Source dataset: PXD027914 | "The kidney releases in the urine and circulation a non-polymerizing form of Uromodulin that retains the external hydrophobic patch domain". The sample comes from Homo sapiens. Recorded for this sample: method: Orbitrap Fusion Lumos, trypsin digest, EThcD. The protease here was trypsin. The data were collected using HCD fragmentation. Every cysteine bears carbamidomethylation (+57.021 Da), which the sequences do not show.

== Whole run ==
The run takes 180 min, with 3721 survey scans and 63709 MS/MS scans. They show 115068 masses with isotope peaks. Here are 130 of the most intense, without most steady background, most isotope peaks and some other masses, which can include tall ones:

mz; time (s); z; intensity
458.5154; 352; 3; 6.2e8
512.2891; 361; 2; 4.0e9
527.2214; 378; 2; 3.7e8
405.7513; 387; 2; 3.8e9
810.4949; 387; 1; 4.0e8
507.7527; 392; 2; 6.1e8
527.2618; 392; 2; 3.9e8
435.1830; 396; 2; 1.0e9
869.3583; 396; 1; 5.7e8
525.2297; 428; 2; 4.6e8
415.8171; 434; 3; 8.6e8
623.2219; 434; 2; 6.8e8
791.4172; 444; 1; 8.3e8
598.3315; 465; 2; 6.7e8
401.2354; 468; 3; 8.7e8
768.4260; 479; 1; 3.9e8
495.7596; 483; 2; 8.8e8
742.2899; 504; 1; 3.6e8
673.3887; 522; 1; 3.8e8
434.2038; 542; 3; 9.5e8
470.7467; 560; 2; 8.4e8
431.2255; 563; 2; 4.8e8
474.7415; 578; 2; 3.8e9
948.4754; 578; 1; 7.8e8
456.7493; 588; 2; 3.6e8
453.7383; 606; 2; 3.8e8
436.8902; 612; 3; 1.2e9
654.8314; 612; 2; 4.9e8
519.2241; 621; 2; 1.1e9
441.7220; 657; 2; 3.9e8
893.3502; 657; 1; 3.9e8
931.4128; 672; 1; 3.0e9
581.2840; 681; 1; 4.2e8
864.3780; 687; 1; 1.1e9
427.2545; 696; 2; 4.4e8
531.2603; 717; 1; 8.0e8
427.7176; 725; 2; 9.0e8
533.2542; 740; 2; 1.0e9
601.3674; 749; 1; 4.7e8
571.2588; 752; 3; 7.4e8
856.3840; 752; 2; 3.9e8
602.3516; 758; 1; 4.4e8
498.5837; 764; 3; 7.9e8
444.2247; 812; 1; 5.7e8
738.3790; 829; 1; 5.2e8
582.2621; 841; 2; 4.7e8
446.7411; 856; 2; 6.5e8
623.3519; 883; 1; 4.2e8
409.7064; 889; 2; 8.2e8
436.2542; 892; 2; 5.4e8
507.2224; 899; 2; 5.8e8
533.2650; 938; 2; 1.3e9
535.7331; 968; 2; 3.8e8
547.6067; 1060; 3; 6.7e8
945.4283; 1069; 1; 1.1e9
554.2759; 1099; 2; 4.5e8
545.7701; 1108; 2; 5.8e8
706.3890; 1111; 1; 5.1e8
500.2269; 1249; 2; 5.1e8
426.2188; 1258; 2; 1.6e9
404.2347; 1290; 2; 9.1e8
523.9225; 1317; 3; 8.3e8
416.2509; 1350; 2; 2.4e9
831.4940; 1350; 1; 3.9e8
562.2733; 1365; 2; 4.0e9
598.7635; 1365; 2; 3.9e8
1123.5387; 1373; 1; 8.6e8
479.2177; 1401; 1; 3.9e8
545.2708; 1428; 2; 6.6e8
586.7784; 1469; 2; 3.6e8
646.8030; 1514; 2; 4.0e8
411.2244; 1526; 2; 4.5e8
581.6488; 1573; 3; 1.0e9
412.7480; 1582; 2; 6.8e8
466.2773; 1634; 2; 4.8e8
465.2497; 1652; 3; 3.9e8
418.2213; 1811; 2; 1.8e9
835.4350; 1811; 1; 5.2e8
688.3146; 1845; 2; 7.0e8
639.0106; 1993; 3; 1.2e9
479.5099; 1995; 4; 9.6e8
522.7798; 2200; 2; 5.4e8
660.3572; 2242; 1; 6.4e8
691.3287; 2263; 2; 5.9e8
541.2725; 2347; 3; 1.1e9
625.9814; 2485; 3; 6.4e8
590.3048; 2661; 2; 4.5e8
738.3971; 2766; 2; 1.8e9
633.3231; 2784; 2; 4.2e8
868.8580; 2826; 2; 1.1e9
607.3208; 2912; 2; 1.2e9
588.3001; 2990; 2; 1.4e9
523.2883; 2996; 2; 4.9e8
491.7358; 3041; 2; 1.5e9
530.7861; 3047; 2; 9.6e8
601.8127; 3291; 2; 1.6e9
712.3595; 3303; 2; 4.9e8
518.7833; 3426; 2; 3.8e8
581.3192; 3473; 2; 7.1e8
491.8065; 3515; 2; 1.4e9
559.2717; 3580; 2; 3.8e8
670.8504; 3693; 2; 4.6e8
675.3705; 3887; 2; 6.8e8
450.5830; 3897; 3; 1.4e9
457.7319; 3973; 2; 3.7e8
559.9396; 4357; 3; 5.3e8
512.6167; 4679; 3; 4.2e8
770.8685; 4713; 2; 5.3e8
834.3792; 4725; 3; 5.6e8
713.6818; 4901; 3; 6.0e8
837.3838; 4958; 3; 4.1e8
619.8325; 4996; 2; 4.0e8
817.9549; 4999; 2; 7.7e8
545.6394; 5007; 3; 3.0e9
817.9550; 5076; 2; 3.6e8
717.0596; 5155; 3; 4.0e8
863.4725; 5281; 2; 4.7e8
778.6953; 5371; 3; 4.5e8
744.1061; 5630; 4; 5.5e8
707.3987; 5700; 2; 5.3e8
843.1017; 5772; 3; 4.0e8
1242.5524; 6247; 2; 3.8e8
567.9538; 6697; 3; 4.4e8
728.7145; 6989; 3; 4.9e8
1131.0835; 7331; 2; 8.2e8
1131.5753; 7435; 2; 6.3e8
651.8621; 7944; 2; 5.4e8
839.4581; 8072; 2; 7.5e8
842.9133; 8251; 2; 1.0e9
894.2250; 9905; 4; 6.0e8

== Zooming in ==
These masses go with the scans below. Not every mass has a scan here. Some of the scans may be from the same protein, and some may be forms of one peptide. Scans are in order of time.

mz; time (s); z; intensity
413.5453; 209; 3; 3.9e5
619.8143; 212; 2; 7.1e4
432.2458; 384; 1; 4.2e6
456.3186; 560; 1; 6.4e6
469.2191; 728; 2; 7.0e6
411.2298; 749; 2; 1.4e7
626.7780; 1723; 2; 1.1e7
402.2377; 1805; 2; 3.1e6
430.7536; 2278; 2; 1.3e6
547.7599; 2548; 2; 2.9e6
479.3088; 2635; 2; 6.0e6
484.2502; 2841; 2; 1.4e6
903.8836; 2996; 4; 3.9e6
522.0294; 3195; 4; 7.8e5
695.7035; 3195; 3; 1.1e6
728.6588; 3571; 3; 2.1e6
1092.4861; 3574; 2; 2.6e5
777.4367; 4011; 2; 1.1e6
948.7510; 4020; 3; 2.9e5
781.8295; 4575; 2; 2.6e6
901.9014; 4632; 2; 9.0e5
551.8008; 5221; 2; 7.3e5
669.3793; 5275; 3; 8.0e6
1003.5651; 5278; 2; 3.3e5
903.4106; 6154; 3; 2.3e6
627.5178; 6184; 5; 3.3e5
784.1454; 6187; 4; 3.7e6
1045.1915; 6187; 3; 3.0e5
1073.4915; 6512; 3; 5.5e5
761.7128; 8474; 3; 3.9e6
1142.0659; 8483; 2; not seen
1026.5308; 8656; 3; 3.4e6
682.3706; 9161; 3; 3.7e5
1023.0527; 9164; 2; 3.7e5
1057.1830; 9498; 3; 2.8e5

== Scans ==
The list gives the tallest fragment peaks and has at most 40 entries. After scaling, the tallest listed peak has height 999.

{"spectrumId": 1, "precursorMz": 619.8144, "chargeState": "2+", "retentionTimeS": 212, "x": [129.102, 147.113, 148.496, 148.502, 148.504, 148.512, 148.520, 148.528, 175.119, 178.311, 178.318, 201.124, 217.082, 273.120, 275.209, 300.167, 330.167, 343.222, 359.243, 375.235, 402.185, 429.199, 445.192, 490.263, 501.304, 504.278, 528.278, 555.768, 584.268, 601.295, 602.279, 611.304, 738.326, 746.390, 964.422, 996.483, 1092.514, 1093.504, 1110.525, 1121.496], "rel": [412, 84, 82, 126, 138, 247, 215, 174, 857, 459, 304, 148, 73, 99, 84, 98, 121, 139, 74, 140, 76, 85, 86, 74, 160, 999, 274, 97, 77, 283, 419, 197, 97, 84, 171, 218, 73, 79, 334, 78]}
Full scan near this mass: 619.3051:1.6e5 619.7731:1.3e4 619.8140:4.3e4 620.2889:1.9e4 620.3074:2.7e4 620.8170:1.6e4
What it could be:
#1 KNSYMNPEKK 0.99
Source protein: Neprilysin (MME, P08473)
Fragment matches:
- 129.102: y(1)-H2O
- 147.113: y(1)
- 275.209: y(2)
- 501.304: y(4)
- 555.768: y(9)++
- 611.304: p-NH3++
- 738.326: b(6)
- 746.390: y(6)
- 964.422: b(8)
- 996.483: y(8)
- 1092.514: b(9)
- 1093.504: y(9)-NH3
- 1110.525: y(9)

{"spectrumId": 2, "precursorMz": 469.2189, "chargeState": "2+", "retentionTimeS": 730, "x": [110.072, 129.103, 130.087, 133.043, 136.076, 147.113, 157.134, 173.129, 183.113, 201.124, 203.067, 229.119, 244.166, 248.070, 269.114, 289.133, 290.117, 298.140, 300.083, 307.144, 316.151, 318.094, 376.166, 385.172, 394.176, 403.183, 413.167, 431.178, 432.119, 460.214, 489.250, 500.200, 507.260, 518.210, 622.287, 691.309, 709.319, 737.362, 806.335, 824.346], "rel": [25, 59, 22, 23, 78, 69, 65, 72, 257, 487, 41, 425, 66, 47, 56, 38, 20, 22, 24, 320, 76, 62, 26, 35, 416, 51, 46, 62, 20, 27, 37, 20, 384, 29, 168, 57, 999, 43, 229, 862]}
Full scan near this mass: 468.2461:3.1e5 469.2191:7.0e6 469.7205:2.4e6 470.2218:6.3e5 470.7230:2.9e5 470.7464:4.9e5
What it could be:
#1 LDSDLSCK 0.99
Source protein: Pigment epithelium-derived factor (SERPINF1, P36955)
Fragment matches:
- 129.103: y(1)-H2O
- 130.087: y(1)-NH3
- 133.043: imm(C(cam))
- 147.113: y(1)
- 201.124: a(2)
- 203.067: int DS
- 229.119: b(2)
- 248.070: int SC
- 289.133: y(2)-H2O
- 290.117: y(2)-NH3
- 298.140: b(3)-H2O
- 300.083: int DSD-H2O
- 307.144: y(2)
- 316.151: b(3)
- 318.094: int DSD
- 376.166: y(3)-H2O
- 394.176: y(3)
- 403.183: a(4)
- 413.167: b(4)-H2O
- 431.178: b(4)
- 460.214: p-H2O++
- 489.250: y(4)-H2O
- 507.260: y(4)
- 622.287: y(5)
- 691.309: y(6)-H2O
- 709.319: y(6)
- 806.335: y(7)-H2O
- 824.346: y(7)

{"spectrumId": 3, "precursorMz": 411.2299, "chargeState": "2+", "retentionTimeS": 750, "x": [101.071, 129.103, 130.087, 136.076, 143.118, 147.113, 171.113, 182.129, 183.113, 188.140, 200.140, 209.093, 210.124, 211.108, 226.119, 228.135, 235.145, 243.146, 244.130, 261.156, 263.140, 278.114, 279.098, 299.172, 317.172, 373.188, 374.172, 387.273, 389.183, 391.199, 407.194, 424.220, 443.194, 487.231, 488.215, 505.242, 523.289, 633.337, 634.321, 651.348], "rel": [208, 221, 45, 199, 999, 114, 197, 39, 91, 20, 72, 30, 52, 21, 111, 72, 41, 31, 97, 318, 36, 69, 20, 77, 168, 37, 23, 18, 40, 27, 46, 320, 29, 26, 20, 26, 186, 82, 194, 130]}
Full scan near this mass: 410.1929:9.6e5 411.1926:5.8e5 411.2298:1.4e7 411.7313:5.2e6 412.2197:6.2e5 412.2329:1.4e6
What it could be:
#1 GLQVYNK 0.99
Source protein: CD59 glycoprotein (CD59, P13987)
Fragment matches:
- 101.071: imm(Q)
- 129.103: y(1)-H2O
- 130.087: y(1)-NH3
- 136.076: imm(Y)
- 143.118: a(2)
- 147.113: y(1)
- 171.113: b(2)
- 200.140: int QV-CO
- 228.135: int QV
- 235.145: int VY-CO
- 243.146: y(2)-H2O
- 244.130: y(2)-NH3
- 261.156: y(2)
- 263.140: int VY
- 278.114: int YN
- 299.172: b(3)
- 391.199: int QVY
- 407.194: y(3)-NH3
- 424.220: y(3)
- 505.242: int QVYN
- 523.289: y(4)
- 634.321: y(5)-NH3
- 651.348: y(5)

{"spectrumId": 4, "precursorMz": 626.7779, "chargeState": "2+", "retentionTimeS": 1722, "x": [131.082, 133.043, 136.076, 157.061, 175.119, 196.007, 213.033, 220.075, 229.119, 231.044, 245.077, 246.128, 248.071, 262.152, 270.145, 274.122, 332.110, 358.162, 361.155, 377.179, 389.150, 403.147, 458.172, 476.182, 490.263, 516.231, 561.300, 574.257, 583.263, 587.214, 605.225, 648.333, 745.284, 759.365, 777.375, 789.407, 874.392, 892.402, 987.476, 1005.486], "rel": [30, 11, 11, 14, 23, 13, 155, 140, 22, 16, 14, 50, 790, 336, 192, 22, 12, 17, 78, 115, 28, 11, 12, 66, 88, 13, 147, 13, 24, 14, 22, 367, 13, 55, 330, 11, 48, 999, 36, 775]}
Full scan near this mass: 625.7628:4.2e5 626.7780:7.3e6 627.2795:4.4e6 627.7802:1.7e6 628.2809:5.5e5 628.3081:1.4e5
What it could be:
#1 SCIN(deam)ESAIDSR 0.99
Source protein: Neprilysin (MME, P08473)
Fragment matches:
- 133.043: imm(C(cam))
- 175.119: y(1)
- 220.075: a(2)
- 229.119: int IN(deam)
- 245.077: int N(deam)E
- 246.128: int CI-CO
- 248.071: b(2)
- 262.152: y(2)
- 274.122: int CI
- 332.110: int N(deam)ES
- 358.162: int IN(deam)E
- 361.155: b(3)
- 377.179: y(3)
- 389.150: int CIN(deam)
- 403.147: int N(deam)ESA
- 458.172: b(4)-H2O
- 476.182: b(4)
- 490.263: y(4)
- 561.300: y(5)
- 574.257: y(10)-H2O++
- 583.263: y(10)++
- 587.214: b(5)-H2O
- 605.225: b(5)
- 648.333: y(6)
- 745.284: b(7)-H2O
- 759.365: y(7)-H2O
- 777.375: y(7)
- 874.392: y(8)-H2O
- 892.402: y(8)
- 987.476: y(9)-H2O
- 1005.486: y(9)

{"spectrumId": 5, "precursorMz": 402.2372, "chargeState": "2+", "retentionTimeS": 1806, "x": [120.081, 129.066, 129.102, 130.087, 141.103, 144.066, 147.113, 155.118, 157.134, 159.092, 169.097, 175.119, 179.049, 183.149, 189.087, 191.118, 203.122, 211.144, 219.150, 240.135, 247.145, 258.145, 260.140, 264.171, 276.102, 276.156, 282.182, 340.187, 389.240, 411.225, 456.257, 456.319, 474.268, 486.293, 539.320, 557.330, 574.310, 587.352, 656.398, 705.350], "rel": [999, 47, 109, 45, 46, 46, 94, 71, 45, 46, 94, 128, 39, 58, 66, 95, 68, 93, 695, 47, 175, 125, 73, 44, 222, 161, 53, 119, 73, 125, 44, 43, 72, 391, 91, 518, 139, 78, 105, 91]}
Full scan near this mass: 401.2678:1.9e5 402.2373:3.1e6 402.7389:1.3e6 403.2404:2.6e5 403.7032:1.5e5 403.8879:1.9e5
What it could be:
#1 FVAPLEK 0.99
Source protein: Pigment epithelium-derived factor (SERPINF1, P36955)
Fragment matches:
- 120.081: imm(F)
- 129.102: y(1)-H2O
- 130.087: y(1)-NH3
- 141.103: int AP-CO
- 147.113: y(1)
- 169.097: int AP
- 183.149: int PL-CO
- 211.144: int PL
- 219.150: a(2)
- 247.145: b(2)
- 258.145: y(2)-H2O
- 276.156: y(2)
- 282.182: int APL
- 340.187: int PLE
- 389.240: y(3)
- 411.225: int APLE
- 486.293: y(4)
- 539.320: y(5)-H2O
- 557.330: y(5)
- 656.398: y(6)

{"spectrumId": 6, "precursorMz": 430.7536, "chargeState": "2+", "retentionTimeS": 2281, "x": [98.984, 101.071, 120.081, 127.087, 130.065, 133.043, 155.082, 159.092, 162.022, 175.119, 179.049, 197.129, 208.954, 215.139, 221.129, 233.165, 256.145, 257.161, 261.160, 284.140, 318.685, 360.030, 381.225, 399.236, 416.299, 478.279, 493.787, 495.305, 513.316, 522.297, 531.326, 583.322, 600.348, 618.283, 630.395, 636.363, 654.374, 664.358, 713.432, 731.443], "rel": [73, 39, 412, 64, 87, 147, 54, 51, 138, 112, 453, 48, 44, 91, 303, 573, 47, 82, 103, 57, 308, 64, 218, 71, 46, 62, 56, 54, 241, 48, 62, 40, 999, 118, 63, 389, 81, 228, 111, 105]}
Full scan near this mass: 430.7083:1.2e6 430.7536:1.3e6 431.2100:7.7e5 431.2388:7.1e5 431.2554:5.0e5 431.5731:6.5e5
What it could be:
#1 FISPQLR 0.95
Source protein: Anthrax toxin receptor 1 (ANTXR1, Q9H6X2)
Fragment matches:
- 101.071: imm(Q)
- 120.081: imm(F)
- 175.119: y(1)
- 233.165: a(2)
- 257.161: y(4)++
- 261.160: b(2)
- 399.236: y(3)-NH3
- 495.305: y(4)-H2O
- 513.316: y(4)
- 583.322: y(5)-NH3
- 600.348: y(5)
- 713.432: y(6)

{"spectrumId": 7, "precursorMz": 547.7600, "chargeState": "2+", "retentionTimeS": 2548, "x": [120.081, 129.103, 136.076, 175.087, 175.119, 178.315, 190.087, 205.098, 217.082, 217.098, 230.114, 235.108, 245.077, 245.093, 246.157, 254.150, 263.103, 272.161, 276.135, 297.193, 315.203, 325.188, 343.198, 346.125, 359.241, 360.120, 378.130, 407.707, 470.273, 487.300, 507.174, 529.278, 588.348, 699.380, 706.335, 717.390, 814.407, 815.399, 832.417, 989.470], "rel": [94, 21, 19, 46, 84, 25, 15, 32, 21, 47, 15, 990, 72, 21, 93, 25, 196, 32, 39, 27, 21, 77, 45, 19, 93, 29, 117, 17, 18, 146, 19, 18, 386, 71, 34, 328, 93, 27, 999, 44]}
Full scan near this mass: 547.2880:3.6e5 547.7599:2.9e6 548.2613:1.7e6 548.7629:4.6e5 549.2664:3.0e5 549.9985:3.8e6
What it could be:
#1 DFN(deam)ETQLAR 0.99
Source protein: Anthrax toxin receptor 1 (ANTXR1, Q9H6X2)
Fragment matches:
- 120.081: imm(F)
- 175.119: y(1)
- 217.082: int N(deam)E-CO
- 230.114: int TQ
- 235.108: a(2)
- 245.077: int N(deam)E
- 245.093: b(2)-H2O
- 246.157: y(2)
- 263.103: b(2)
- 325.188: int TQL-H2O
- 343.198: int TQL
- 346.125: int N(deam)ET
- 359.241: y(3)
- 360.120: b(3)-H2O
- 378.130: b(3)
- 407.707: y(7)-H2O++
- 470.273: y(4)-NH3
- 487.300: y(4)
- 507.174: b(4)
- 588.348: y(5)
- 699.380: y(6)-H2O
- 717.390: y(6)
- 814.407: y(7)-H2O
- 815.399: y(7)-NH3
- 832.417: y(7)

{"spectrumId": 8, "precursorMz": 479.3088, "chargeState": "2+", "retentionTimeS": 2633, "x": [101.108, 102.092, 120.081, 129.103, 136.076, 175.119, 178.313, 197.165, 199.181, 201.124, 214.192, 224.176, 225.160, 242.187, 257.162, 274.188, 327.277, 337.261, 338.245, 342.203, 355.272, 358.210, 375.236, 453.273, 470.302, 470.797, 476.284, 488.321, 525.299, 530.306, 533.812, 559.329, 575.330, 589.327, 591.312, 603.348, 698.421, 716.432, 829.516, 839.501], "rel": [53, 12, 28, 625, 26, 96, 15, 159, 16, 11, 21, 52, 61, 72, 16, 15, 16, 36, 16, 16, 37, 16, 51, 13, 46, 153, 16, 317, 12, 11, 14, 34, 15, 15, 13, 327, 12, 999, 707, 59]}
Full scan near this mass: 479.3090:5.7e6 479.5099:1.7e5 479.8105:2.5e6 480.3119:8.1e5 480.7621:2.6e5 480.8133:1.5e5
What it could be:
#1 KLLSLEVR 0.99
Source protein: Tubulin polyglutamylase TTLL5 (TTLL5, Q6EMB2)
Fragment matches:
- 101.108: a(1)
- 175.119: y(1)
- 201.124: int LS
- 214.192: a(2)
- 224.176: b(2)-H2O
- 225.160: b(2)-NH3
- 242.187: b(2)
- 257.162: y(2)-NH3
- 274.188: y(2)
- 327.277: a(3)
- 337.261: b(3)-H2O
- 338.245: b(3)-NH3
- 342.203: int LEV
- 355.272: b(3)
- 470.302: p-H2O++
- 470.797: p-NH3++
- 603.348: y(5)
- 698.421: y(6)-H2O
- 716.432: y(6)
- 829.516: y(7)

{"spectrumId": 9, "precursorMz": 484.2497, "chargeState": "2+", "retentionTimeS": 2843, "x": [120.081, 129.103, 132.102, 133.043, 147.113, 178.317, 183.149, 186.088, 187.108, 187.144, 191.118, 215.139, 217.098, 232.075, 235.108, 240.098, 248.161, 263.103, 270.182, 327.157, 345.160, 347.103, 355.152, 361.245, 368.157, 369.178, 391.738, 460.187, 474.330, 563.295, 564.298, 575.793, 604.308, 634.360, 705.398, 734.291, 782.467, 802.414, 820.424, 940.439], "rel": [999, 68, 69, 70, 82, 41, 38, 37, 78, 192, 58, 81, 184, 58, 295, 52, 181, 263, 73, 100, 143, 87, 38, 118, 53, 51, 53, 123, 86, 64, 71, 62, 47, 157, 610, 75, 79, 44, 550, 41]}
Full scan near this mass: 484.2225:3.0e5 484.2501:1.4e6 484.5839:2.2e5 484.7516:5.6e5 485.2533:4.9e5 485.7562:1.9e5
What it could be:
#1 FDACLITK 0.99
Source protein: CD59 glycoprotein (CD59, P13987)
Fragment matches:
- 120.081: imm(F)
- 129.103: y(1)-H2O
- 133.043: imm(C(cam))
- 147.113: y(1)
- 187.144: int IT-CO
- 215.139: int IT
- 232.075: int AC
- 235.108: a(2)
- 248.161: y(2)
- 263.103: b(2)
- 345.160: int ACL
- 347.103: int DAC
- 361.245: y(3)
- 460.187: int DACL
- 474.330: y(4)
- 634.360: y(5)
- 705.398: y(6)
- 802.414: y(7)-H2O
- 820.424: y(7)

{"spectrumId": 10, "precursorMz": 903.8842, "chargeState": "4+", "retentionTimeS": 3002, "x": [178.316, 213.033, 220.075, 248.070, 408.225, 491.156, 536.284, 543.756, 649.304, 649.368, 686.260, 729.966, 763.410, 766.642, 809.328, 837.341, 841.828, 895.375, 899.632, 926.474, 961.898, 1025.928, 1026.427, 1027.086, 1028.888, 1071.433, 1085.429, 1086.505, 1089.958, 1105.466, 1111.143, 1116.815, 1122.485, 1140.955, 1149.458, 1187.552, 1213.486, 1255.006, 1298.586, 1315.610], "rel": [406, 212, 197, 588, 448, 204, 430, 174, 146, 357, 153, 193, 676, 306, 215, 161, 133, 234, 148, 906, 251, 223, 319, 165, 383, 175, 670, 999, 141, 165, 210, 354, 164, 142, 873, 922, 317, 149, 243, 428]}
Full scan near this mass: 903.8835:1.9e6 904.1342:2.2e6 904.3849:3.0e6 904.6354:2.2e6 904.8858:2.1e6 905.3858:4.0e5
What it could be:
#1 SCQDINECEHRN(deam)HTCNLQQTCYNLQGGFK 0.35
#2 SCQDIN(deam)ECEHRNHTCNLQQTCYNLQGGFK 0.30
#3 SCQDINECEHRNHTCN(deam)LQQTCYNLQGGFK 0.20
#4 anything else 0.15
Source protein: Fibulin-5 (FBLN5, Q9UBX5)
Fragment matches (best match):
- 220.075: a(2)
- 248.070: b(2)
- 408.225: y(4)
- 491.156: b(4)
- 536.284: y(5)
- 543.756: y(9)++
- 649.304: y(11)-H2O++
- 649.368: y(6)
- 686.260: b(16)+++
- 763.410: y(7)
- 766.642: b(18)+++
- 809.328: b(19)+++
- 899.632: p-NH3++++
- 926.474: y(8)
- 1028.888: b(16)++
- 1085.429: b(17)++
- 1086.505: y(9)
- 1122.485: y(27)+++
- 1140.955: b(18)-NH3++
- 1149.458: b(18)++
- 1187.552: y(10)
- 1213.486: b(19)++
- 1255.006: b(20)-H2O++
- 1298.586: y(11)-NH3
- 1315.610: y(11)

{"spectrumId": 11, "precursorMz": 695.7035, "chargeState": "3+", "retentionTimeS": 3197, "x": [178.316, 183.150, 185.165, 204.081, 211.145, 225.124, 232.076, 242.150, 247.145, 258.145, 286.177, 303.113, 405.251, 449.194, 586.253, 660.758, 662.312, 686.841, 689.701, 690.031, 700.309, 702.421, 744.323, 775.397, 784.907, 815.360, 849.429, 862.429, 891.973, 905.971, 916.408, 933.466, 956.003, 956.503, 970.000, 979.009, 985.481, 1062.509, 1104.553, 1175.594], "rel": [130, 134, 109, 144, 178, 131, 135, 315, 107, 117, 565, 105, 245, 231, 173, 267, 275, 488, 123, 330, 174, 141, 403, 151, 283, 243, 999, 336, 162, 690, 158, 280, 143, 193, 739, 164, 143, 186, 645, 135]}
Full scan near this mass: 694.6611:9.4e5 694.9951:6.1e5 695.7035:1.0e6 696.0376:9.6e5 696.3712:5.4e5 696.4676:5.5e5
What it could be:
#1 LTEDREQIRQGLEELQK 0.90
Source protein: Anthrax toxin receptor 1 (ANTXR1, Q9H6X2)
Fragment matches:
- 258.145: y(2)-NH3
- 689.701: p-H2O+++
- 690.031: p-NH3+++
- 784.907: b(13)++
- 849.429: b(14)++
- 905.971: b(15)++
- 970.000: b(16)++

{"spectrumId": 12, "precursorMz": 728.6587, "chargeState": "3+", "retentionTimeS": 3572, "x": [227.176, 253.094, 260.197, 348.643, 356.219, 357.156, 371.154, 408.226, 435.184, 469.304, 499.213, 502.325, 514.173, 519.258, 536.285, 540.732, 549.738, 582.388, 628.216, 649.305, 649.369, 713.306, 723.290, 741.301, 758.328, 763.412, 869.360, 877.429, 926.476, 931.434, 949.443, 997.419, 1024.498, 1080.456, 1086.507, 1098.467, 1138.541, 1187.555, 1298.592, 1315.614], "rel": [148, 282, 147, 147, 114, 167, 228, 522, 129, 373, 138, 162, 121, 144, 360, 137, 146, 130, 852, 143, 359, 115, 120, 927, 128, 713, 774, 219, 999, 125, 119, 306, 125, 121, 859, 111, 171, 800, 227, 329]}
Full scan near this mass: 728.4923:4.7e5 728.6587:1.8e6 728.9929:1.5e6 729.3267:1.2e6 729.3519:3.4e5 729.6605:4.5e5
What it could be:
#1 N(deam)HTCNLQQTCYNLQGGFK 0.95
Source protein: Fibulin-5 (FBLN5, Q9UBX5)
Fragment matches:
- 253.094: b(2)
- 371.154: b(6)++
- 408.226: y(4)
- 435.184: b(7)++
- 499.213: b(8)++
- 514.173: b(4)
- 519.258: y(5)-NH3
- 536.285: y(5)
- 540.732: b(9)-H2O++
- 549.738: b(9)++
- 628.216: b(5)
- 649.305: y(11)-H2O++
- 649.369: y(6)
- 713.306: a(6)
- 723.290: b(6)-H2O
- 741.301: b(6)
- 763.412: y(7)
- 869.360: b(7)
- 926.476: y(8)
- 997.419: b(8)
- 1080.456: b(9)-H2O
- 1086.507: y(9)
- 1098.467: b(9)
- 1187.555: y(10)
- 1298.592: y(11)-NH3
- 1315.614: y(11)

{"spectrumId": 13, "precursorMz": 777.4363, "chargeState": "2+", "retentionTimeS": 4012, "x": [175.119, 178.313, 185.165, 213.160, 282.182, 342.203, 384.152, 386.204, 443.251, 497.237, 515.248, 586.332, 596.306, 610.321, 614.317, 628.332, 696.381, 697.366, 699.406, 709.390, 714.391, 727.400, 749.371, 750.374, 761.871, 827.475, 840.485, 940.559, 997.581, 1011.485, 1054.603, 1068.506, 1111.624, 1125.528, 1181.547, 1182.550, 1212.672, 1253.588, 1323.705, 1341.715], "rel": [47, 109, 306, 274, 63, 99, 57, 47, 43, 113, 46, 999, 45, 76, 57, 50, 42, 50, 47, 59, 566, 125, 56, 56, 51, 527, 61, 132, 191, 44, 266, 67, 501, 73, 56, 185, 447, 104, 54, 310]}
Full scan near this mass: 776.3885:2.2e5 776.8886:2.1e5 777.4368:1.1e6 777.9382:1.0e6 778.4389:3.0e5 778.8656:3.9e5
What it could be:
#1 LVETGGGLIQPGGSLR 0.99
Source protein: Immunoglobulin alpha-2 heavy chain (P0DOX2) (or a close relative)
Fragment matches:
- 175.119: y(1)
- 185.165: a(2)
- 213.160: b(2)
- 342.203: b(3)
- 443.251: b(4)
- 586.332: y(6)
- 596.306: b(7)-H2O
- 614.317: b(7)
- 696.381: y(7)-H2O
- 697.366: y(7)-NH3
- 699.406: a(8)
- 709.390: b(8)-H2O
- 714.391: y(7)
- 727.400: b(8)
- 827.475: y(8)
- 840.485: b(9)
- 940.559: y(9)
- 997.581: y(10)
- 1054.603: y(11)
- 1111.624: y(12)
- 1212.672: y(13)
- 1323.705: y(14)-H2O
- 1341.715: y(14)

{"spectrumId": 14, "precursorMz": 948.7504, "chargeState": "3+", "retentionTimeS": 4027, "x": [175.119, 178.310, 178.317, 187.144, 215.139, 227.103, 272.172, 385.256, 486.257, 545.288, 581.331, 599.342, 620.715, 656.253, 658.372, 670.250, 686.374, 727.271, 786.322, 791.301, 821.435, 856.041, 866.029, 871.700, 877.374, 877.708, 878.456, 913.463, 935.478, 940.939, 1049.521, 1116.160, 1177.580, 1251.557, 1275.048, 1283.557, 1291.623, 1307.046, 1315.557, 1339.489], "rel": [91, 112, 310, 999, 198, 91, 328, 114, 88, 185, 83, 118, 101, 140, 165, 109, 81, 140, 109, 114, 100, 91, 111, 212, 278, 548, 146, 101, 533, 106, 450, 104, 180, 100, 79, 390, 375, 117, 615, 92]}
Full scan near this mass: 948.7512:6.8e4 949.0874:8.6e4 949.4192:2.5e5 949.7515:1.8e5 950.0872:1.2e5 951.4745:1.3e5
What it could be:
#1 TIPEACRGDM(ox)M(ox)CVNQNGGYLCIPR 0.99
Source protein: Fibulin-5 (FBLN5, Q9UBX5)
Fragment matches:
- 175.119: y(1)
- 187.144: a(2)
- 215.139: b(2)
- 227.103: int PE
- 272.172: y(2)
- 385.256: y(3)
- 545.288: y(4)
- 658.372: y(5)
- 821.435: y(6)
- 877.374: y(22)+++
- 877.708: y(22)+++ M+1
- 878.456: y(7)
- 935.478: y(8)
- 1049.521: y(9)
- 1177.580: y(10)
- 1283.557: y(22)-CH4SO++
- 1291.623: y(11)
- 1307.046: y(22)-NH3++
- 1315.557: y(22)++

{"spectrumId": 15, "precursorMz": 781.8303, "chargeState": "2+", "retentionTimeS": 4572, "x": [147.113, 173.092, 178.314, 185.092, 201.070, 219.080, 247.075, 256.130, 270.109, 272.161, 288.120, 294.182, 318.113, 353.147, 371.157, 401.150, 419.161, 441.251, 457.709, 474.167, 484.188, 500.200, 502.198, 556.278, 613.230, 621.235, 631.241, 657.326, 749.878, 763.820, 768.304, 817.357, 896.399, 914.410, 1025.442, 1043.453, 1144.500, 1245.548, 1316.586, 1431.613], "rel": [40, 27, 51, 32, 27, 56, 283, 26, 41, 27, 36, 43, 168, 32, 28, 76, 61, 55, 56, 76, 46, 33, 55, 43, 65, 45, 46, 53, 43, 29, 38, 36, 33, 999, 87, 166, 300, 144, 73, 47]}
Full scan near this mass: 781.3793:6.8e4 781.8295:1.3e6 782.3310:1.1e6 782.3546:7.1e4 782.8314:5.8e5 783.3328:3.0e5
What it could be:
#1 MDATTEPCTDFFK 0.99
Source protein: Neprilysin (MME, P08473)
Fragment matches:
- 147.113: y(1)
- 173.092: int AT
- 219.080: a(2)
- 247.075: b(2)
- 270.109: int DAT-H2O
- 288.120: int DAT
- 294.182: y(2)
- 318.113: b(3)
- 401.150: b(4)-H2O
- 419.161: b(4)
- 441.251: y(3)
- 457.709: y(7)++
- 474.167: int PCTD
- 502.198: b(5)-H2O
- 556.278: y(4)
- 621.235: int PCTDF
- 631.241: b(6)-H2O
- 657.326: y(5)
- 768.304: int PCTDFF
- 817.357: y(6)
- 896.399: y(7)-H2O
- 914.410: y(7)
- 1025.442: y(8)-H2O
- 1043.453: y(8)
- 1144.500: y(9)
- 1245.548: y(10)
- 1316.586: y(11)
- 1431.613: y(12)

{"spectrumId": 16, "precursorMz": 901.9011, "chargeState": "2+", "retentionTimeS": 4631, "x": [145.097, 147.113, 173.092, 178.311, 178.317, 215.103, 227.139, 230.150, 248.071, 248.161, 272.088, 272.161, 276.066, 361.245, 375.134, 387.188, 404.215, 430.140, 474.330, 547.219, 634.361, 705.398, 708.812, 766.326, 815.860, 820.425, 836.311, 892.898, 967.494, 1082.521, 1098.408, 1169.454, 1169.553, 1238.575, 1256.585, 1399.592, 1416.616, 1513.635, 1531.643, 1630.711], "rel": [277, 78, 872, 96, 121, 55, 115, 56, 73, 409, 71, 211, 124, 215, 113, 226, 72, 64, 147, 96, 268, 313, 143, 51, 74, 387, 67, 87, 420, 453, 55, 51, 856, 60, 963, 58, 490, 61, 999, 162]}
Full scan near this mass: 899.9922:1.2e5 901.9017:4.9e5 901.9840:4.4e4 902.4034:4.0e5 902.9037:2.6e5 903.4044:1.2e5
Compared with scan 9, the neutral mass is about 835.30 Da heavier. Recurring here: that scan's y(1), y(2), y(3), y(4), y(5), y(6) and y(7). Shifted by that mass: scan 9's b(2) to 1098.408 (b(10) here).
What it could be:
#1 TAVN(deam)CSSDFDACLITK 0.99
Source protein: CD59 glycoprotein (CD59, P13987)
Fragment matches:
- 145.097: a(2)
- 147.113: y(1)
- 173.092: b(2)
- 215.103: int VN(deam)
- 230.150: y(2)-H2O
- 248.071: int CS
- 248.161: y(2)
- 272.161: b(3)
- 276.066: int N(deam)C
- 361.245: y(3)
- 375.134: int VN(deam)C
- 387.188: b(4)
- 474.330: y(4)
- 547.219: b(5)
- 634.361: y(5)
- 705.398: y(6)
- 708.812: y(12)++
- 766.326: y(13)++
- 815.860: y(14)++
- 820.425: y(7)
- 836.311: b(8)
- 892.898: p-H2O++
- 967.494: y(8)
- 1082.521: y(9)
- 1098.408: b(10)
- 1169.454: b(11)
- 1169.553: y(10)
- 1238.575: y(11)-H2O
- 1256.585: y(11)
- 1399.592: y(12)-NH3
- 1416.616: y(12)
- 1513.635: y(13)-H2O
- 1531.643: y(13)
- 1630.711: y(14)

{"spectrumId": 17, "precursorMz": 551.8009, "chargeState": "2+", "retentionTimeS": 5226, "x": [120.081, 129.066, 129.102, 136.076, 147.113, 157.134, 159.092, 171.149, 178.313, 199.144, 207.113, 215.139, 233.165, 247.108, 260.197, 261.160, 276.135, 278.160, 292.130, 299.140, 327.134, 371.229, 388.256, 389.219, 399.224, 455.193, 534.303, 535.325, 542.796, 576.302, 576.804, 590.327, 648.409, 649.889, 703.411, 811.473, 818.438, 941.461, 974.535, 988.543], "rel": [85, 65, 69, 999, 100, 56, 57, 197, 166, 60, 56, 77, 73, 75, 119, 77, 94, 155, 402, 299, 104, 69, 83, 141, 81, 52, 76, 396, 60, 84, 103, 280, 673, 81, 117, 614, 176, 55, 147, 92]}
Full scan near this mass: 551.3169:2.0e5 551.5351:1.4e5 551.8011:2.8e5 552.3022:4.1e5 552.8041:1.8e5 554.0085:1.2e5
What it could be:
#1 GAYYIFQIK 0.99
Source protein: Fibulin-5 (FBLN5, Q9UBX5)
Fragment matches:
- 120.081: imm(F)
- 129.066: b(2)
- 129.102: y(1)-H2O
- 136.076: imm(Y)
- 147.113: y(1)
- 233.165: int IF-CO
- 260.197: y(2)
- 261.160: int IF
- 276.135: int FQ
- 292.130: b(3)
- 299.140: int YY-CO
- 327.134: int YY
- 371.229: y(3)-NH3
- 388.256: y(3)
- 389.219: int IFQ
- 455.193: b(4)
- 535.325: y(4)
- 542.796: p-H2O++
- 648.409: y(5)
- 811.473: y(6)
- 974.535: y(7)

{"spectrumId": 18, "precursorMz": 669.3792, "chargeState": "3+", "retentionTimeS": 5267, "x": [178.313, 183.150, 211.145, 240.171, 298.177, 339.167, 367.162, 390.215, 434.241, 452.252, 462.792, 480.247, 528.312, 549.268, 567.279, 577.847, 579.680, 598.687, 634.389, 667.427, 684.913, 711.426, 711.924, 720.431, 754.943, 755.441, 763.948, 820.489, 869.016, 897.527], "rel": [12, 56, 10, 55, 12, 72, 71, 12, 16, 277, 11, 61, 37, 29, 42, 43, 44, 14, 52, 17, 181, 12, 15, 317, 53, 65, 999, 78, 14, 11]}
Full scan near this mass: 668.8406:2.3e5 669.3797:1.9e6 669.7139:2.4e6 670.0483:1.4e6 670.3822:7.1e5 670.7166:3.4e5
What it could be:
#1 (pyro)-QTGPISATLVMTRPIKGPR 0.99
Source protein: Fibulin-5 (FBLN5, Q9UBX5)
Fragment matches:
- 183.150: int PI-CO
- 211.145: int PI
- 298.177: int PIS
- 339.167: a(4)
- 367.162: b(4)
- 452.252: a(5)
- 462.792: y(8)++
- 480.247: b(5)
- 528.312: y(9)++
- 549.268: b(6)-H2O
- 567.279: b(6)
- 577.847: y(10)++
- 579.680: y(16)+++
- 598.687: y(17)+++
- 634.389: y(11)++
- 667.427: y(6)
- 684.913: y(12)++
- 711.426: y(13)-H2O++
- 711.924: y(13)-NH3++
- 720.431: y(13)++
- 754.943: y(14)-H2O++
- 755.441: y(14)-NH3++
- 763.948: y(14)++
- 820.489: y(15)++
- 869.016: y(16)++
- 897.527: y(17)++

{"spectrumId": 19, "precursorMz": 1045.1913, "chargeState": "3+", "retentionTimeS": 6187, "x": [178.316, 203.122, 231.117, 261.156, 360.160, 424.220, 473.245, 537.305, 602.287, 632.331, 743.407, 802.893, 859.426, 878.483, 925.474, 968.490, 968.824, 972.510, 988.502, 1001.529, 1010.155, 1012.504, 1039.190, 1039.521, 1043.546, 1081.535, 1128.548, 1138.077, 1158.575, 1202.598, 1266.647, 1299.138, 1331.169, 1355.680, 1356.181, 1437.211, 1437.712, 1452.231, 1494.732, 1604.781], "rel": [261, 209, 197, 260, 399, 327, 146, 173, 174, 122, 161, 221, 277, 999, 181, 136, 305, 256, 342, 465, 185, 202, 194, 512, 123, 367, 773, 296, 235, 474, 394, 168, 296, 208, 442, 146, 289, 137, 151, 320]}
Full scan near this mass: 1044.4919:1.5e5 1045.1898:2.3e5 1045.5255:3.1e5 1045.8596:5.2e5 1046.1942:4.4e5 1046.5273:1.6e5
What it could be:
#1 VMELEKEIAN(deam)ATAKPEDRNDPMLLYNK 0.99
Source protein: Neprilysin (MME, P08473)
Fragment matches:
- 203.122: a(2)
- 231.117: b(2)
- 261.156: y(2)
- 360.160: b(3)
- 424.220: y(3)
- 473.245: b(4)
- 537.305: y(4)
- 602.287: b(5)
- 632.331: y(10)++
- 802.893: y(13)++
- 859.426: b(7)
- 878.483: y(7)
- 925.474: y(24)+++
- 968.490: y(25)+++
- 968.824: y(25)+++ M+1
- 972.510: b(8)
- 988.502: y(17)++
- 1039.190: p-H2O+++
- 1039.521: p-NH3+++
- 1043.546: b(9)
- 1081.535: y(19)++
- 1128.548: b(20)++
- 1138.077: y(20)++
- 1158.575: b(10)
- 1202.598: y(21)++
- 1266.647: y(22)++
- 1299.138: b(23)++
- 1331.169: y(23)++
- 1355.680: b(24)++
- 1356.181: b(24)++ M+1
- 1437.211: b(25)++
- 1437.712: b(25)++ M+1
- 1452.231: y(25)++
- 1604.781: y(13)

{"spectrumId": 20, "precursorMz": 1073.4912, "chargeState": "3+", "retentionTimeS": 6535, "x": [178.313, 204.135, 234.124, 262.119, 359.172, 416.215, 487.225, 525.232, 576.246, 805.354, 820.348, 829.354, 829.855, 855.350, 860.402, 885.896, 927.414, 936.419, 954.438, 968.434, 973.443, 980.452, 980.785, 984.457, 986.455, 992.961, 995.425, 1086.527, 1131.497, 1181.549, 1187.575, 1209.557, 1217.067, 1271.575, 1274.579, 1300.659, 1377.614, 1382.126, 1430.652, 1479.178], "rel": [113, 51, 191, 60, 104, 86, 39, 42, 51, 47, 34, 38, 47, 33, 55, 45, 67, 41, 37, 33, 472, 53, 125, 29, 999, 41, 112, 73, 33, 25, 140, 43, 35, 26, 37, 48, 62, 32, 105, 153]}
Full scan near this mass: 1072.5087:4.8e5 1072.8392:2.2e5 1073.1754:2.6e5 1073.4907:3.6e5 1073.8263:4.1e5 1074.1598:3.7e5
What it could be:
#1 NFPPSQDASGDLYTTSSQLTLPATQCPDGK with a sodium ion in place of a proton (+21.982 Da); the site is not settled 0.90
Source protein: Immunoglobulin alpha-2 heavy chain (P0DOX2) (or a close relative)
Fragment matches:
- 204.135: y(2)
- 234.124: a(2)
- 262.119: b(2)
- 359.172: b(3)
- 416.215: y(4)
- 487.225: y(9)++
- 525.232: int PPSQD
- 576.246: y(5)
- 805.354: y(7)
- 973.443: y(9)
- 986.455: y(28)+++
- 1086.527: y(10)
- 1181.549: y(22)++
- 1187.575: y(11)
- 1217.067: y(23)++
- 1274.579: y(24)++
- 1300.659: y(12)
- 1382.126: y(26)++
- 1430.652: y(27)++
- 1479.178: y(28)++

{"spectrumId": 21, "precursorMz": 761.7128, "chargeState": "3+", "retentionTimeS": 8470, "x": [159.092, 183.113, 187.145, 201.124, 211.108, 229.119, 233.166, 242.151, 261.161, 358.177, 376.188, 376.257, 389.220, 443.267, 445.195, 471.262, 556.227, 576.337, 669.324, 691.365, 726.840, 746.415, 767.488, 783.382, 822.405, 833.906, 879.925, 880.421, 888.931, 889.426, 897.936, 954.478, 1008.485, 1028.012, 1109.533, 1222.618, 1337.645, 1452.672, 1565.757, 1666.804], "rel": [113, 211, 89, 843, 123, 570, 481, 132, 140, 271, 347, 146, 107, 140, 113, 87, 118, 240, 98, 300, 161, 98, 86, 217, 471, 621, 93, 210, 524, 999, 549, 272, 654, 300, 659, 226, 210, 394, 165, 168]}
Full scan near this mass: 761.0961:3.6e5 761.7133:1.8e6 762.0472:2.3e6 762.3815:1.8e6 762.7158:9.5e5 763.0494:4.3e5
What it could be:
#1 EVFIQTLDDLTWMDAETKK 0.99
Source protein: Neprilysin (MME, P08473)
Fragment matches:
- 159.092: imm(W)
- 201.124: a(2)
- 211.108: b(2)-H2O
- 229.119: b(2)
- 233.166: int FI-CO
- 242.151: int IQ
- 261.161: int FI
- 358.177: b(3)-H2O
- 376.188: b(3)
- 376.257: y(3)
- 389.220: int FIQ
- 445.195: int TLDD
- 471.262: b(4)-H2O
- 576.337: y(5)
- 669.324: y(11)++
- 691.365: y(6)
- 726.840: y(12)++
- 783.382: y(13)++
- 822.405: y(7)
- 833.906: y(14)++
- 888.931: y(15)-H2O++
- 889.426: y(15)-NH3++
- 897.936: y(15)++
- 954.478: y(16)++
- 1008.485: y(8)
- 1028.012: y(17)++
- 1109.533: y(9)
- 1222.618: y(10)
- 1337.645: y(11)
- 1452.672: y(12)
- 1565.757: y(13)
- 1666.804: y(14)

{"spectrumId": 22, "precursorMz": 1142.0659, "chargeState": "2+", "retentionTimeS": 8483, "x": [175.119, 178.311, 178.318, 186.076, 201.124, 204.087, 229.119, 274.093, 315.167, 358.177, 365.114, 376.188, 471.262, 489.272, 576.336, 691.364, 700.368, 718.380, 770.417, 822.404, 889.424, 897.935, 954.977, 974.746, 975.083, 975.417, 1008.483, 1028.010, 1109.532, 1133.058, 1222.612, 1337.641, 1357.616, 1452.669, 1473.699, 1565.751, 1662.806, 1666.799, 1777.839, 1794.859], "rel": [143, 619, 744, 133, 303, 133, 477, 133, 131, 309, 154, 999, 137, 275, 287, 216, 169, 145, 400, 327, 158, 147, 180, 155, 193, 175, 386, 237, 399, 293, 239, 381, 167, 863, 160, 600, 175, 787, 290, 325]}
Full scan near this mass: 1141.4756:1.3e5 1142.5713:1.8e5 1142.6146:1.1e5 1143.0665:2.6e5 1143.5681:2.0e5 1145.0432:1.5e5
Same neutral mass as scan 21, at another charge and at about the same time. Shared peaks include that scan's y(9), y(10), y(11), y(12), y(13), y(14), y(15)++ and y(17)++.
What it could be:
#1 EVFIQTLDDLTWMDAETKK 0.99
Source protein: Neprilysin (MME, P08473)
Fragment matches:
- 201.124: a(2)
- 229.119: b(2)
- 358.177: b(3)-H2O
- 376.188: b(3)
- 471.262: b(4)-H2O
- 489.272: b(4)
- 576.336: y(5)
- 691.364: y(6)
- 700.368: b(6)-H2O
- 718.380: b(6)
- 822.404: y(7)
- 889.424: y(15)-NH3++
- 897.935: y(15)++
- 1008.483: y(8)
- 1028.010: y(17)++
- 1109.532: y(9)
- 1133.058: p-H2O++
- 1222.612: y(10)
- 1337.641: y(11)
- 1452.669: y(12)
- 1565.751: y(13)
- 1666.799: y(14)
- 1777.839: y(15)-NH3
- 1794.859: y(15)

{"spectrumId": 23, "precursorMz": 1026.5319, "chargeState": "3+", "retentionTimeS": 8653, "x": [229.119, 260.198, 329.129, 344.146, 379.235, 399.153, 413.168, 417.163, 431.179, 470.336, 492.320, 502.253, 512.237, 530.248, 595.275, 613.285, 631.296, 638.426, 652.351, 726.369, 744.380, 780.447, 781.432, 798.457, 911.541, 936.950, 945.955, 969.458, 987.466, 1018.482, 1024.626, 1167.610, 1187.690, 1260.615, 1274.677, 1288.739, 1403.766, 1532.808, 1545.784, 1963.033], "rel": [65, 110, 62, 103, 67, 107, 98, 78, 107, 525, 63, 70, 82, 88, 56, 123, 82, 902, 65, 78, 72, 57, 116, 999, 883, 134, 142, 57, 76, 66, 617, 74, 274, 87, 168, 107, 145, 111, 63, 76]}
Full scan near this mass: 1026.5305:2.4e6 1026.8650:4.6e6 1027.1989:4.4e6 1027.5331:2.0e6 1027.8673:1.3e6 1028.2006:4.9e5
What it could be:
#1 IN(deam)DSVTLNEKPFSVEDTYLLCPAPILK 0.98
Source protein: Anthrax toxin receptor 1 (ANTXR1, Q9H6X2)
Fragment matches:
- 229.119: b(2)
- 260.198: y(2)
- 329.129: int CPA
- 344.146: b(3)
- 379.235: int PAPI
- 413.168: b(4)-H2O
- 417.163: int N(deam)DSV
- 431.179: b(4)
- 470.336: y(4)
- 492.320: int PAPIL
- 502.253: a(5)
- 512.237: b(5)-H2O
- 530.248: b(5)
- 613.285: b(6)-H2O
- 631.296: b(6)
- 638.426: y(6)
- 726.369: b(7)-H2O
- 744.380: b(7)
- 781.432: y(7)-NH3
- 798.457: y(7)
- 911.541: y(8)
- 936.950: b(17)-H2O++
- 945.955: b(17)++
- 969.458: b(9)-H2O
- 987.466: b(9)
- 1018.482: b(18)-H2O++
- 1024.626: y(9)
- 1167.610: y(20)++
- 1187.690: y(10)
- 1274.677: y(22)++
- 1288.739: y(11)
- 1403.766: y(12)
- 1532.808: y(13)
- 1545.784: b(14)
- 1963.033: y(17)

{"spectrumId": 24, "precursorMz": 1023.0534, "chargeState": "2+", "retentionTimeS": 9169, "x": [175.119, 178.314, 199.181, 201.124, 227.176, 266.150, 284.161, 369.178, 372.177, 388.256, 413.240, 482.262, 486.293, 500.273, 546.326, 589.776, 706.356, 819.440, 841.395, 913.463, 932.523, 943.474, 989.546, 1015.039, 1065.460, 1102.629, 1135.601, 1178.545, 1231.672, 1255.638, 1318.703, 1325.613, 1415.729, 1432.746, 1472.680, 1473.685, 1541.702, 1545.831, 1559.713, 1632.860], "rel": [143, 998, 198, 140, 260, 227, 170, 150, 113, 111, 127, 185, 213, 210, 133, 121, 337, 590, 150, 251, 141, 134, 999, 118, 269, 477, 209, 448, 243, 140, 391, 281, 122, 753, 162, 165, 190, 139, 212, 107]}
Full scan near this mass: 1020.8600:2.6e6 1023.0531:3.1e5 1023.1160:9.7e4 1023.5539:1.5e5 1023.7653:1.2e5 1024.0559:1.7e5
What it could be:
#1 ILADSINSEIGILCSALQK 0.99
Source protein: Phenylalanine-4-hydroxylase (PAH, P00439)
Fragment matches:
- 199.181: a(2)
- 201.124: int SI
- 227.176: b(2)
- 388.256: y(3)
- 413.240: b(4)
- 482.262: b(5)-H2O
- 500.273: b(5)
- 546.326: y(5)
- 706.356: y(6)
- 819.440: y(7)
- 932.523: y(8)
- 943.474: b(9)
- 989.546: y(9)
- 1102.629: y(10)
- 1231.672: y(11)
- 1318.703: y(12)
- 1415.729: y(13)-NH3
- 1432.746: y(13)
- 1545.831: y(14)
- 1632.860: y(15)

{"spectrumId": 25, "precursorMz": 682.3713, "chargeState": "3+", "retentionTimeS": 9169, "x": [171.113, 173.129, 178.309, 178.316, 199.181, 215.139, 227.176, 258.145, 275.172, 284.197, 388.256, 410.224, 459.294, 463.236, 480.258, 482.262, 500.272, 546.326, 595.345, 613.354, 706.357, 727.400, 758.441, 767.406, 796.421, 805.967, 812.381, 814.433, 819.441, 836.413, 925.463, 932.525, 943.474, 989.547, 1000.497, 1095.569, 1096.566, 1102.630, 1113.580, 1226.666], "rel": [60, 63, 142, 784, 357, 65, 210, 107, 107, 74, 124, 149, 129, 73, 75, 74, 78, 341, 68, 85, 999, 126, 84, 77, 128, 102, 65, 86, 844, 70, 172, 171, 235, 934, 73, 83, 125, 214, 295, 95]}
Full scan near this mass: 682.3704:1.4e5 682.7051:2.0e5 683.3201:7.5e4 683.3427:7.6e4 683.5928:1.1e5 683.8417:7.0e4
The same neutral mass as scan 24, at another charge and at about the same time. Shared peaks include scan 24's b(9), y(3), y(5), y(6), y(7), y(8), y(9) and y(10).
What it could be:
#1 ILADSINSEIGILCSALQK 0.99
Source protein: Phenylalanine-4-hydroxylase (PAH, P00439)
Fragment matches:
- 171.113: int IG
- 199.181: a(2)
- 227.176: b(2)
- 258.145: y(2)-NH3
- 275.172: y(2)
- 284.197: int IGI
- 388.256: y(3)
- 410.224: y(7)++
- 459.294: y(4)
- 482.262: b(5)-H2O
- 500.272: b(5)
- 546.326: y(5)
- 595.345: b(6)-H2O
- 613.354: b(6)
- 706.357: y(6)
- 727.400: b(7)
- 796.421: b(8)-H2O
- 814.433: b(8)
- 819.441: y(7)
- 925.463: b(9)-H2O
- 932.525: y(8)
- 943.474: b(9)
- 989.547: y(9)
- 1095.569: b(11)-H2O
- 1102.630: y(10)
- 1113.580: b(11)
- 1226.666: b(12)

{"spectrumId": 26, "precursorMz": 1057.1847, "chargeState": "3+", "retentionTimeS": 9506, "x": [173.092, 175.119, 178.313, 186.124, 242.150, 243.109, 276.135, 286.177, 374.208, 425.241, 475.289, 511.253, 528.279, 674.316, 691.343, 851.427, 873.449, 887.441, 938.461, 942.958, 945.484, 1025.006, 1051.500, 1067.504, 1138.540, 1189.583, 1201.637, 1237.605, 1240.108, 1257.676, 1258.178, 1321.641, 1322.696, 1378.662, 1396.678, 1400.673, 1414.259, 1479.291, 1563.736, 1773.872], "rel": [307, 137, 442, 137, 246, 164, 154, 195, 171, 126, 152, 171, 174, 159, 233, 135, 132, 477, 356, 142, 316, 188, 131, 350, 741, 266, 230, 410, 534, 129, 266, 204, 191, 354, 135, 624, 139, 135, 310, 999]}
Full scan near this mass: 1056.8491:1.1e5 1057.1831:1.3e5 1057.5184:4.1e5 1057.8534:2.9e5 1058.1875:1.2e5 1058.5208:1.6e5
What it could be:
#1 TAIQNYTVTEFQPLYYVAESFNDAKEK 0.99
Source protein: Phenylalanine-4-hydroxylase (PAH, P00439)
Fragment matches:
- 173.092: b(2)
- 242.150: int IQ
- 243.109: int QN
- 276.135: int FQ
- 286.177: b(3)
- 374.208: int PLY
- 475.289: y(4)
- 511.253: b(5)-NH3
- 528.279: b(5)
- 674.316: b(6)-NH3
- 691.343: b(6)
- 851.427: y(7)
- 873.449: b(8)-H2O
- 887.441: y(15)++
- 938.461: y(8)
- 942.958: y(16)-NH3++
- 1025.006: y(17)++
- 1067.504: y(9)
- 1138.540: y(10)
- 1189.583: y(20)++
- 1237.605: y(11)
- 1240.108: y(21)++
- 1321.641: y(22)++
- 1378.662: y(23)++
- 1396.678: b(12)
- 1400.673: y(12)
- 1563.736: y(13)
- 1773.872: y(15)

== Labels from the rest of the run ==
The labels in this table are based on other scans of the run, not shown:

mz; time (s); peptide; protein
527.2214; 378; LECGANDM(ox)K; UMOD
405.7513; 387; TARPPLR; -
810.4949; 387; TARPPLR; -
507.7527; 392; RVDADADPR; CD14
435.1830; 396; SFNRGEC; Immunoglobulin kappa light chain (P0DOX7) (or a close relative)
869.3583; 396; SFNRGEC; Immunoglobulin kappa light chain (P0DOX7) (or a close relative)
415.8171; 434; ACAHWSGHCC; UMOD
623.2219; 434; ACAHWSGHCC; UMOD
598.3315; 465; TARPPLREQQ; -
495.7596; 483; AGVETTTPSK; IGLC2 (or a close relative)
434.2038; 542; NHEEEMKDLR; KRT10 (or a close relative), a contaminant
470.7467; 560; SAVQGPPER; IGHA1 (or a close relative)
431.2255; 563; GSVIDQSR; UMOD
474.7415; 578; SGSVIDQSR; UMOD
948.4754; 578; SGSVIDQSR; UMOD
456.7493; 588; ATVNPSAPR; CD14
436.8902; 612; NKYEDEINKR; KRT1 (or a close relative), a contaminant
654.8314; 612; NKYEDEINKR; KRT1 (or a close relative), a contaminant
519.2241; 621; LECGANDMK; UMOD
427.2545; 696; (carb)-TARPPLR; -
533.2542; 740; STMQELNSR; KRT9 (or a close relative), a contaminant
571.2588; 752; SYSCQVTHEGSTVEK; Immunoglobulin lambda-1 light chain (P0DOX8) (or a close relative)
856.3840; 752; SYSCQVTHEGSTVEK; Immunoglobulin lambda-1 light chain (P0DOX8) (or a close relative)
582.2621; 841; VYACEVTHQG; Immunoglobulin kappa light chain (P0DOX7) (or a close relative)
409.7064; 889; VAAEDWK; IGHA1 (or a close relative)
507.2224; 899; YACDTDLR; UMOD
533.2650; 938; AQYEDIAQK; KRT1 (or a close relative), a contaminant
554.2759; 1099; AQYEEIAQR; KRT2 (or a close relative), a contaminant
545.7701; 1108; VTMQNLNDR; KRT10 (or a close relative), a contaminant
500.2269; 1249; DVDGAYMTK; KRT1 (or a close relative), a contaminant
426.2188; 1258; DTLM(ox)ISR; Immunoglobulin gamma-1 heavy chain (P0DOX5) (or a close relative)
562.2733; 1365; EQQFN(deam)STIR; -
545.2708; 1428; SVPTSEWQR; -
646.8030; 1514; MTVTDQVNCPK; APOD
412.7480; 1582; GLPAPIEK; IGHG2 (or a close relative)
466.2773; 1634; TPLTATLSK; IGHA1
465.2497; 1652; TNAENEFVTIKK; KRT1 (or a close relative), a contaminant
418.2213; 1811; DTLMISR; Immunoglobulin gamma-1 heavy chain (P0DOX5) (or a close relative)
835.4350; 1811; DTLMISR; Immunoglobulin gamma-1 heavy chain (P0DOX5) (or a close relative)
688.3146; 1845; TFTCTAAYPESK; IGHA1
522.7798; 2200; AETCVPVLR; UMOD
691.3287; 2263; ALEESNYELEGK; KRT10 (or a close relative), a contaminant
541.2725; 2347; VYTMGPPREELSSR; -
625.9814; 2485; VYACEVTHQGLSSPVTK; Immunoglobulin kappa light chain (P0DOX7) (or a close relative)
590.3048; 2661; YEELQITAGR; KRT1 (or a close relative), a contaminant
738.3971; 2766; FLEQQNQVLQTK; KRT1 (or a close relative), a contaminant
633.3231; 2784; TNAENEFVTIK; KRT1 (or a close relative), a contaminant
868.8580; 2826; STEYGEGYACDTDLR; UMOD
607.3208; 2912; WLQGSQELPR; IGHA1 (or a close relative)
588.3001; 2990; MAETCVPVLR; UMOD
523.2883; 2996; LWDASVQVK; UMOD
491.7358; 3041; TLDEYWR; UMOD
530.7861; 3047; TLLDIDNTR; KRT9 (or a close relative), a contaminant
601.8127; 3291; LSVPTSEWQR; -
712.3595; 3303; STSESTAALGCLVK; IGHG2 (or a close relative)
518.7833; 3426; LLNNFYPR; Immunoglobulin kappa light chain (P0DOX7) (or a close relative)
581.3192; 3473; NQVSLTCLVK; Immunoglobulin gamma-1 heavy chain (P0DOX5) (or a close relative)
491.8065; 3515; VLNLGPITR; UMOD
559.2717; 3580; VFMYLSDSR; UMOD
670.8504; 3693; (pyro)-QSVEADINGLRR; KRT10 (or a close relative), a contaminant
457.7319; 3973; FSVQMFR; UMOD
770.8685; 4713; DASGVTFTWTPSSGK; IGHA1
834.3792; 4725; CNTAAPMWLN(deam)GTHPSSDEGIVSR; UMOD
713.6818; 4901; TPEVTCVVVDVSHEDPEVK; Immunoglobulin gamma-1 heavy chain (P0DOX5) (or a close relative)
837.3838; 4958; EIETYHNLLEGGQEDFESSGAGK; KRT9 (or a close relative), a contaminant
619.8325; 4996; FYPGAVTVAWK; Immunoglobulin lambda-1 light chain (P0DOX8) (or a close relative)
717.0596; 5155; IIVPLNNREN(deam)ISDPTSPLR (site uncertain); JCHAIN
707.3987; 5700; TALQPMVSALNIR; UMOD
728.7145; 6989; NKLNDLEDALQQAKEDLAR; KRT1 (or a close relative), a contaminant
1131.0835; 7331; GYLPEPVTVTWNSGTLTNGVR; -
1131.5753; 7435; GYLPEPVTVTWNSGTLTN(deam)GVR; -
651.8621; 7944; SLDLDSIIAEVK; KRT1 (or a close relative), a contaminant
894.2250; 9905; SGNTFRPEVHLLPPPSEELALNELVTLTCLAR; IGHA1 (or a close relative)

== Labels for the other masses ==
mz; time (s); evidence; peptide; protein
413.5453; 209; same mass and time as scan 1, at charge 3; KNSYMNPEKK; MME
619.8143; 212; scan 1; KNSYMNPEKK; MME
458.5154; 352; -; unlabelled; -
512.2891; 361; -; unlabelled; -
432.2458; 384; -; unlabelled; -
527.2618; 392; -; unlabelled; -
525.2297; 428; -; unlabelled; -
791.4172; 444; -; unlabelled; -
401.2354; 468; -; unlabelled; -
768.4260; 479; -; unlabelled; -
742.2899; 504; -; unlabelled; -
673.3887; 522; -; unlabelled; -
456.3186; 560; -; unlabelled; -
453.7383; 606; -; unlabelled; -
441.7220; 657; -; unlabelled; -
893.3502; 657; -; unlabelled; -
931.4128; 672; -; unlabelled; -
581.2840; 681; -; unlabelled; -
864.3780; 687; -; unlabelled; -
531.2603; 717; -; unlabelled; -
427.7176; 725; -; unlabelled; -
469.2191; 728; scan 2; LDSDLSCK; SERPINF1
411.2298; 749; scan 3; GLQVYNK; CD59
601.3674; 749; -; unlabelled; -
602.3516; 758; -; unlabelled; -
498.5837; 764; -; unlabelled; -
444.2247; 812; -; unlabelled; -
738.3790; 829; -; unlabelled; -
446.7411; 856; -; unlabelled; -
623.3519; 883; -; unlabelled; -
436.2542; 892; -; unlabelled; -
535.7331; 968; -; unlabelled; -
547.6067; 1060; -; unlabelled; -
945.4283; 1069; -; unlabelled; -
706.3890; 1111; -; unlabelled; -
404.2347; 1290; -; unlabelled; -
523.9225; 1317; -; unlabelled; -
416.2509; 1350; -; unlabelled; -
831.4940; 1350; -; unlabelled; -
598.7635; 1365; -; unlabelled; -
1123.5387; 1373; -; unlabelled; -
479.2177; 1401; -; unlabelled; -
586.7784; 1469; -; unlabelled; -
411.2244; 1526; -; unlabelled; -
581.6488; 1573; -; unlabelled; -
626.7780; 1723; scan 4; SCIN(deam)ESAIDSR; MME
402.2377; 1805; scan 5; FVAPLEK; SERPINF1
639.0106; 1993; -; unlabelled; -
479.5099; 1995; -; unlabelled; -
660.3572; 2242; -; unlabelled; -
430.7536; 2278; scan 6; FISPQLR; ANTXR1
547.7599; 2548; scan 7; DFN(deam)ETQLAR; ANTXR1
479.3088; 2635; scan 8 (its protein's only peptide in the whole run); KLLSLEVR; TTLL5 (rests on one peptide)
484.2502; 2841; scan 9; FDACLITK; CD59
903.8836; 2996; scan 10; SCQDINECEHRN(deam)HTCNLQQTCYNLQGGFK (site uncertain); FBLN5
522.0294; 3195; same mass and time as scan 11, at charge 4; LTEDREQIRQGLEELQK; ANTXR1
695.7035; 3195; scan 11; LTEDREQIRQGLEELQK; ANTXR1
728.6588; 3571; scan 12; N(deam)HTCNLQQTCYNLQGGFK; FBLN5
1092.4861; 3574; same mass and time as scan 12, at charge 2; N(deam)HTCNLQQTCYNLQGGFK; FBLN5
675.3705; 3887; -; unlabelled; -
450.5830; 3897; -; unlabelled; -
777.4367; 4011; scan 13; LVETGGGLIQPGGSLR; Immunoglobulin alpha-2 heavy chain (P0DOX2) (or a close relative)
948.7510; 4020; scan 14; TIPEACRGDM(ox)M(ox)CVNQNGGYLCIPR; FBLN5
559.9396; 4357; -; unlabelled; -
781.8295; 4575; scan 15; MDATTEPCTDFFK; MME
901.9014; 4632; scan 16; TAVN(deam)CSSDFDACLITK; CD59
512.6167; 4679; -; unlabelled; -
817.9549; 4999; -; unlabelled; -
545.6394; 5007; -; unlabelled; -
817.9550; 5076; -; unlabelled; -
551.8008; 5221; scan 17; GAYYIFQIK; FBLN5
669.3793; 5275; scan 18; (pyro)-QTGPISATLVMTRPIKGPR; FBLN5
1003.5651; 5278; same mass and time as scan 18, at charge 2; (pyro)-QTGPISATLVMTRPIKGPR; FBLN5
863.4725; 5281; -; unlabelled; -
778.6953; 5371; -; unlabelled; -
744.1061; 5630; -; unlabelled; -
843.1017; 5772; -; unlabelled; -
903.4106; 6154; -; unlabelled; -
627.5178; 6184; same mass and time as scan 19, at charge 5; VMELEKEIAN(deam)ATAKPEDRNDPMLLYNK; MME
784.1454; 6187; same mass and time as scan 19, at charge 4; VMELEKEIAN(deam)ATAKPEDRNDPMLLYNK; MME
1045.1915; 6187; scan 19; VMELEKEIAN(deam)ATAKPEDRNDPMLLYNK; MME
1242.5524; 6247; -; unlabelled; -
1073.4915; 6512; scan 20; NFPPSQDASGDLYTTSSQLTLPATQCPDGK with a sodium ion in place of a proton (+21.982 Da) (unlocalised); Immunoglobulin alpha-2 heavy chain (P0DOX2) (or a close relative)
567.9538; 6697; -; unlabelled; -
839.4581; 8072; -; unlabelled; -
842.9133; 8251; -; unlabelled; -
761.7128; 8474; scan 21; EVFIQTLDDLTWMDAETKK; MME
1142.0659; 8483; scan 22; EVFIQTLDDLTWMDAETKK; MME
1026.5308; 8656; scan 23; IN(deam)DSVTLNEKPFSVEDTYLLCPAPILK; ANTXR1
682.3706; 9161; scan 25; ILADSINSEIGILCSALQK; PAH
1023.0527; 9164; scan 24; ILADSINSEIGILCSALQK; PAH
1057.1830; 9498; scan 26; TAIQNYTVTEFQPLYYVAESFNDAKEK; PAH

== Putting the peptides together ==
- Scans 1, 4, 15, 19, 21 and 22: 5 peptides of Neprilysin (MME, P08473). These scans cover residues 73-85, 142-152, 276-302, 449-467 and 737-746 of its 750 residues.
- Scans 2 and 5: 2 peptides of Pigment epithelium-derived factor (SERPINF1, P36955). These scans cover residues 154-160 and 255-262 of its 418 residues.
- Scans 3, 9 and 16: 3 peptides of CD59 glycoprotein (CD59, P13987). These scans cover residues 40-55 and 57-63 of its 128 residues.
- Scans 6, 7, 11 and 23: 4 peptides of Anthrax toxin receptor 1 (ANTXR1, Q9H6X2). These scans cover residues 73-79, 95-111, 182-190 and 261-287 of its 564 residues.
- Scans 10, 12, 14, 17 and 18: 5 peptides of Fibulin-5 (FBLN5, Q9UBX5). These scans cover residues 48-71, 285-313, 376-384 and 396-414 of its 448 residues.
- Scans 13 and 20: 2 peptides of Immunoglobulin alpha-2 heavy chain (P0DOX2). These scans cover residues 4-19 and 167-196 of its 455 residues. Each could also come from a close relative.
- Scans 24, 25 and 26: 2 peptides of Phenylalanine-4-hydroxylase (PAH, P00439). These scans cover residues 372-398 and 432-450 of its 452 residues.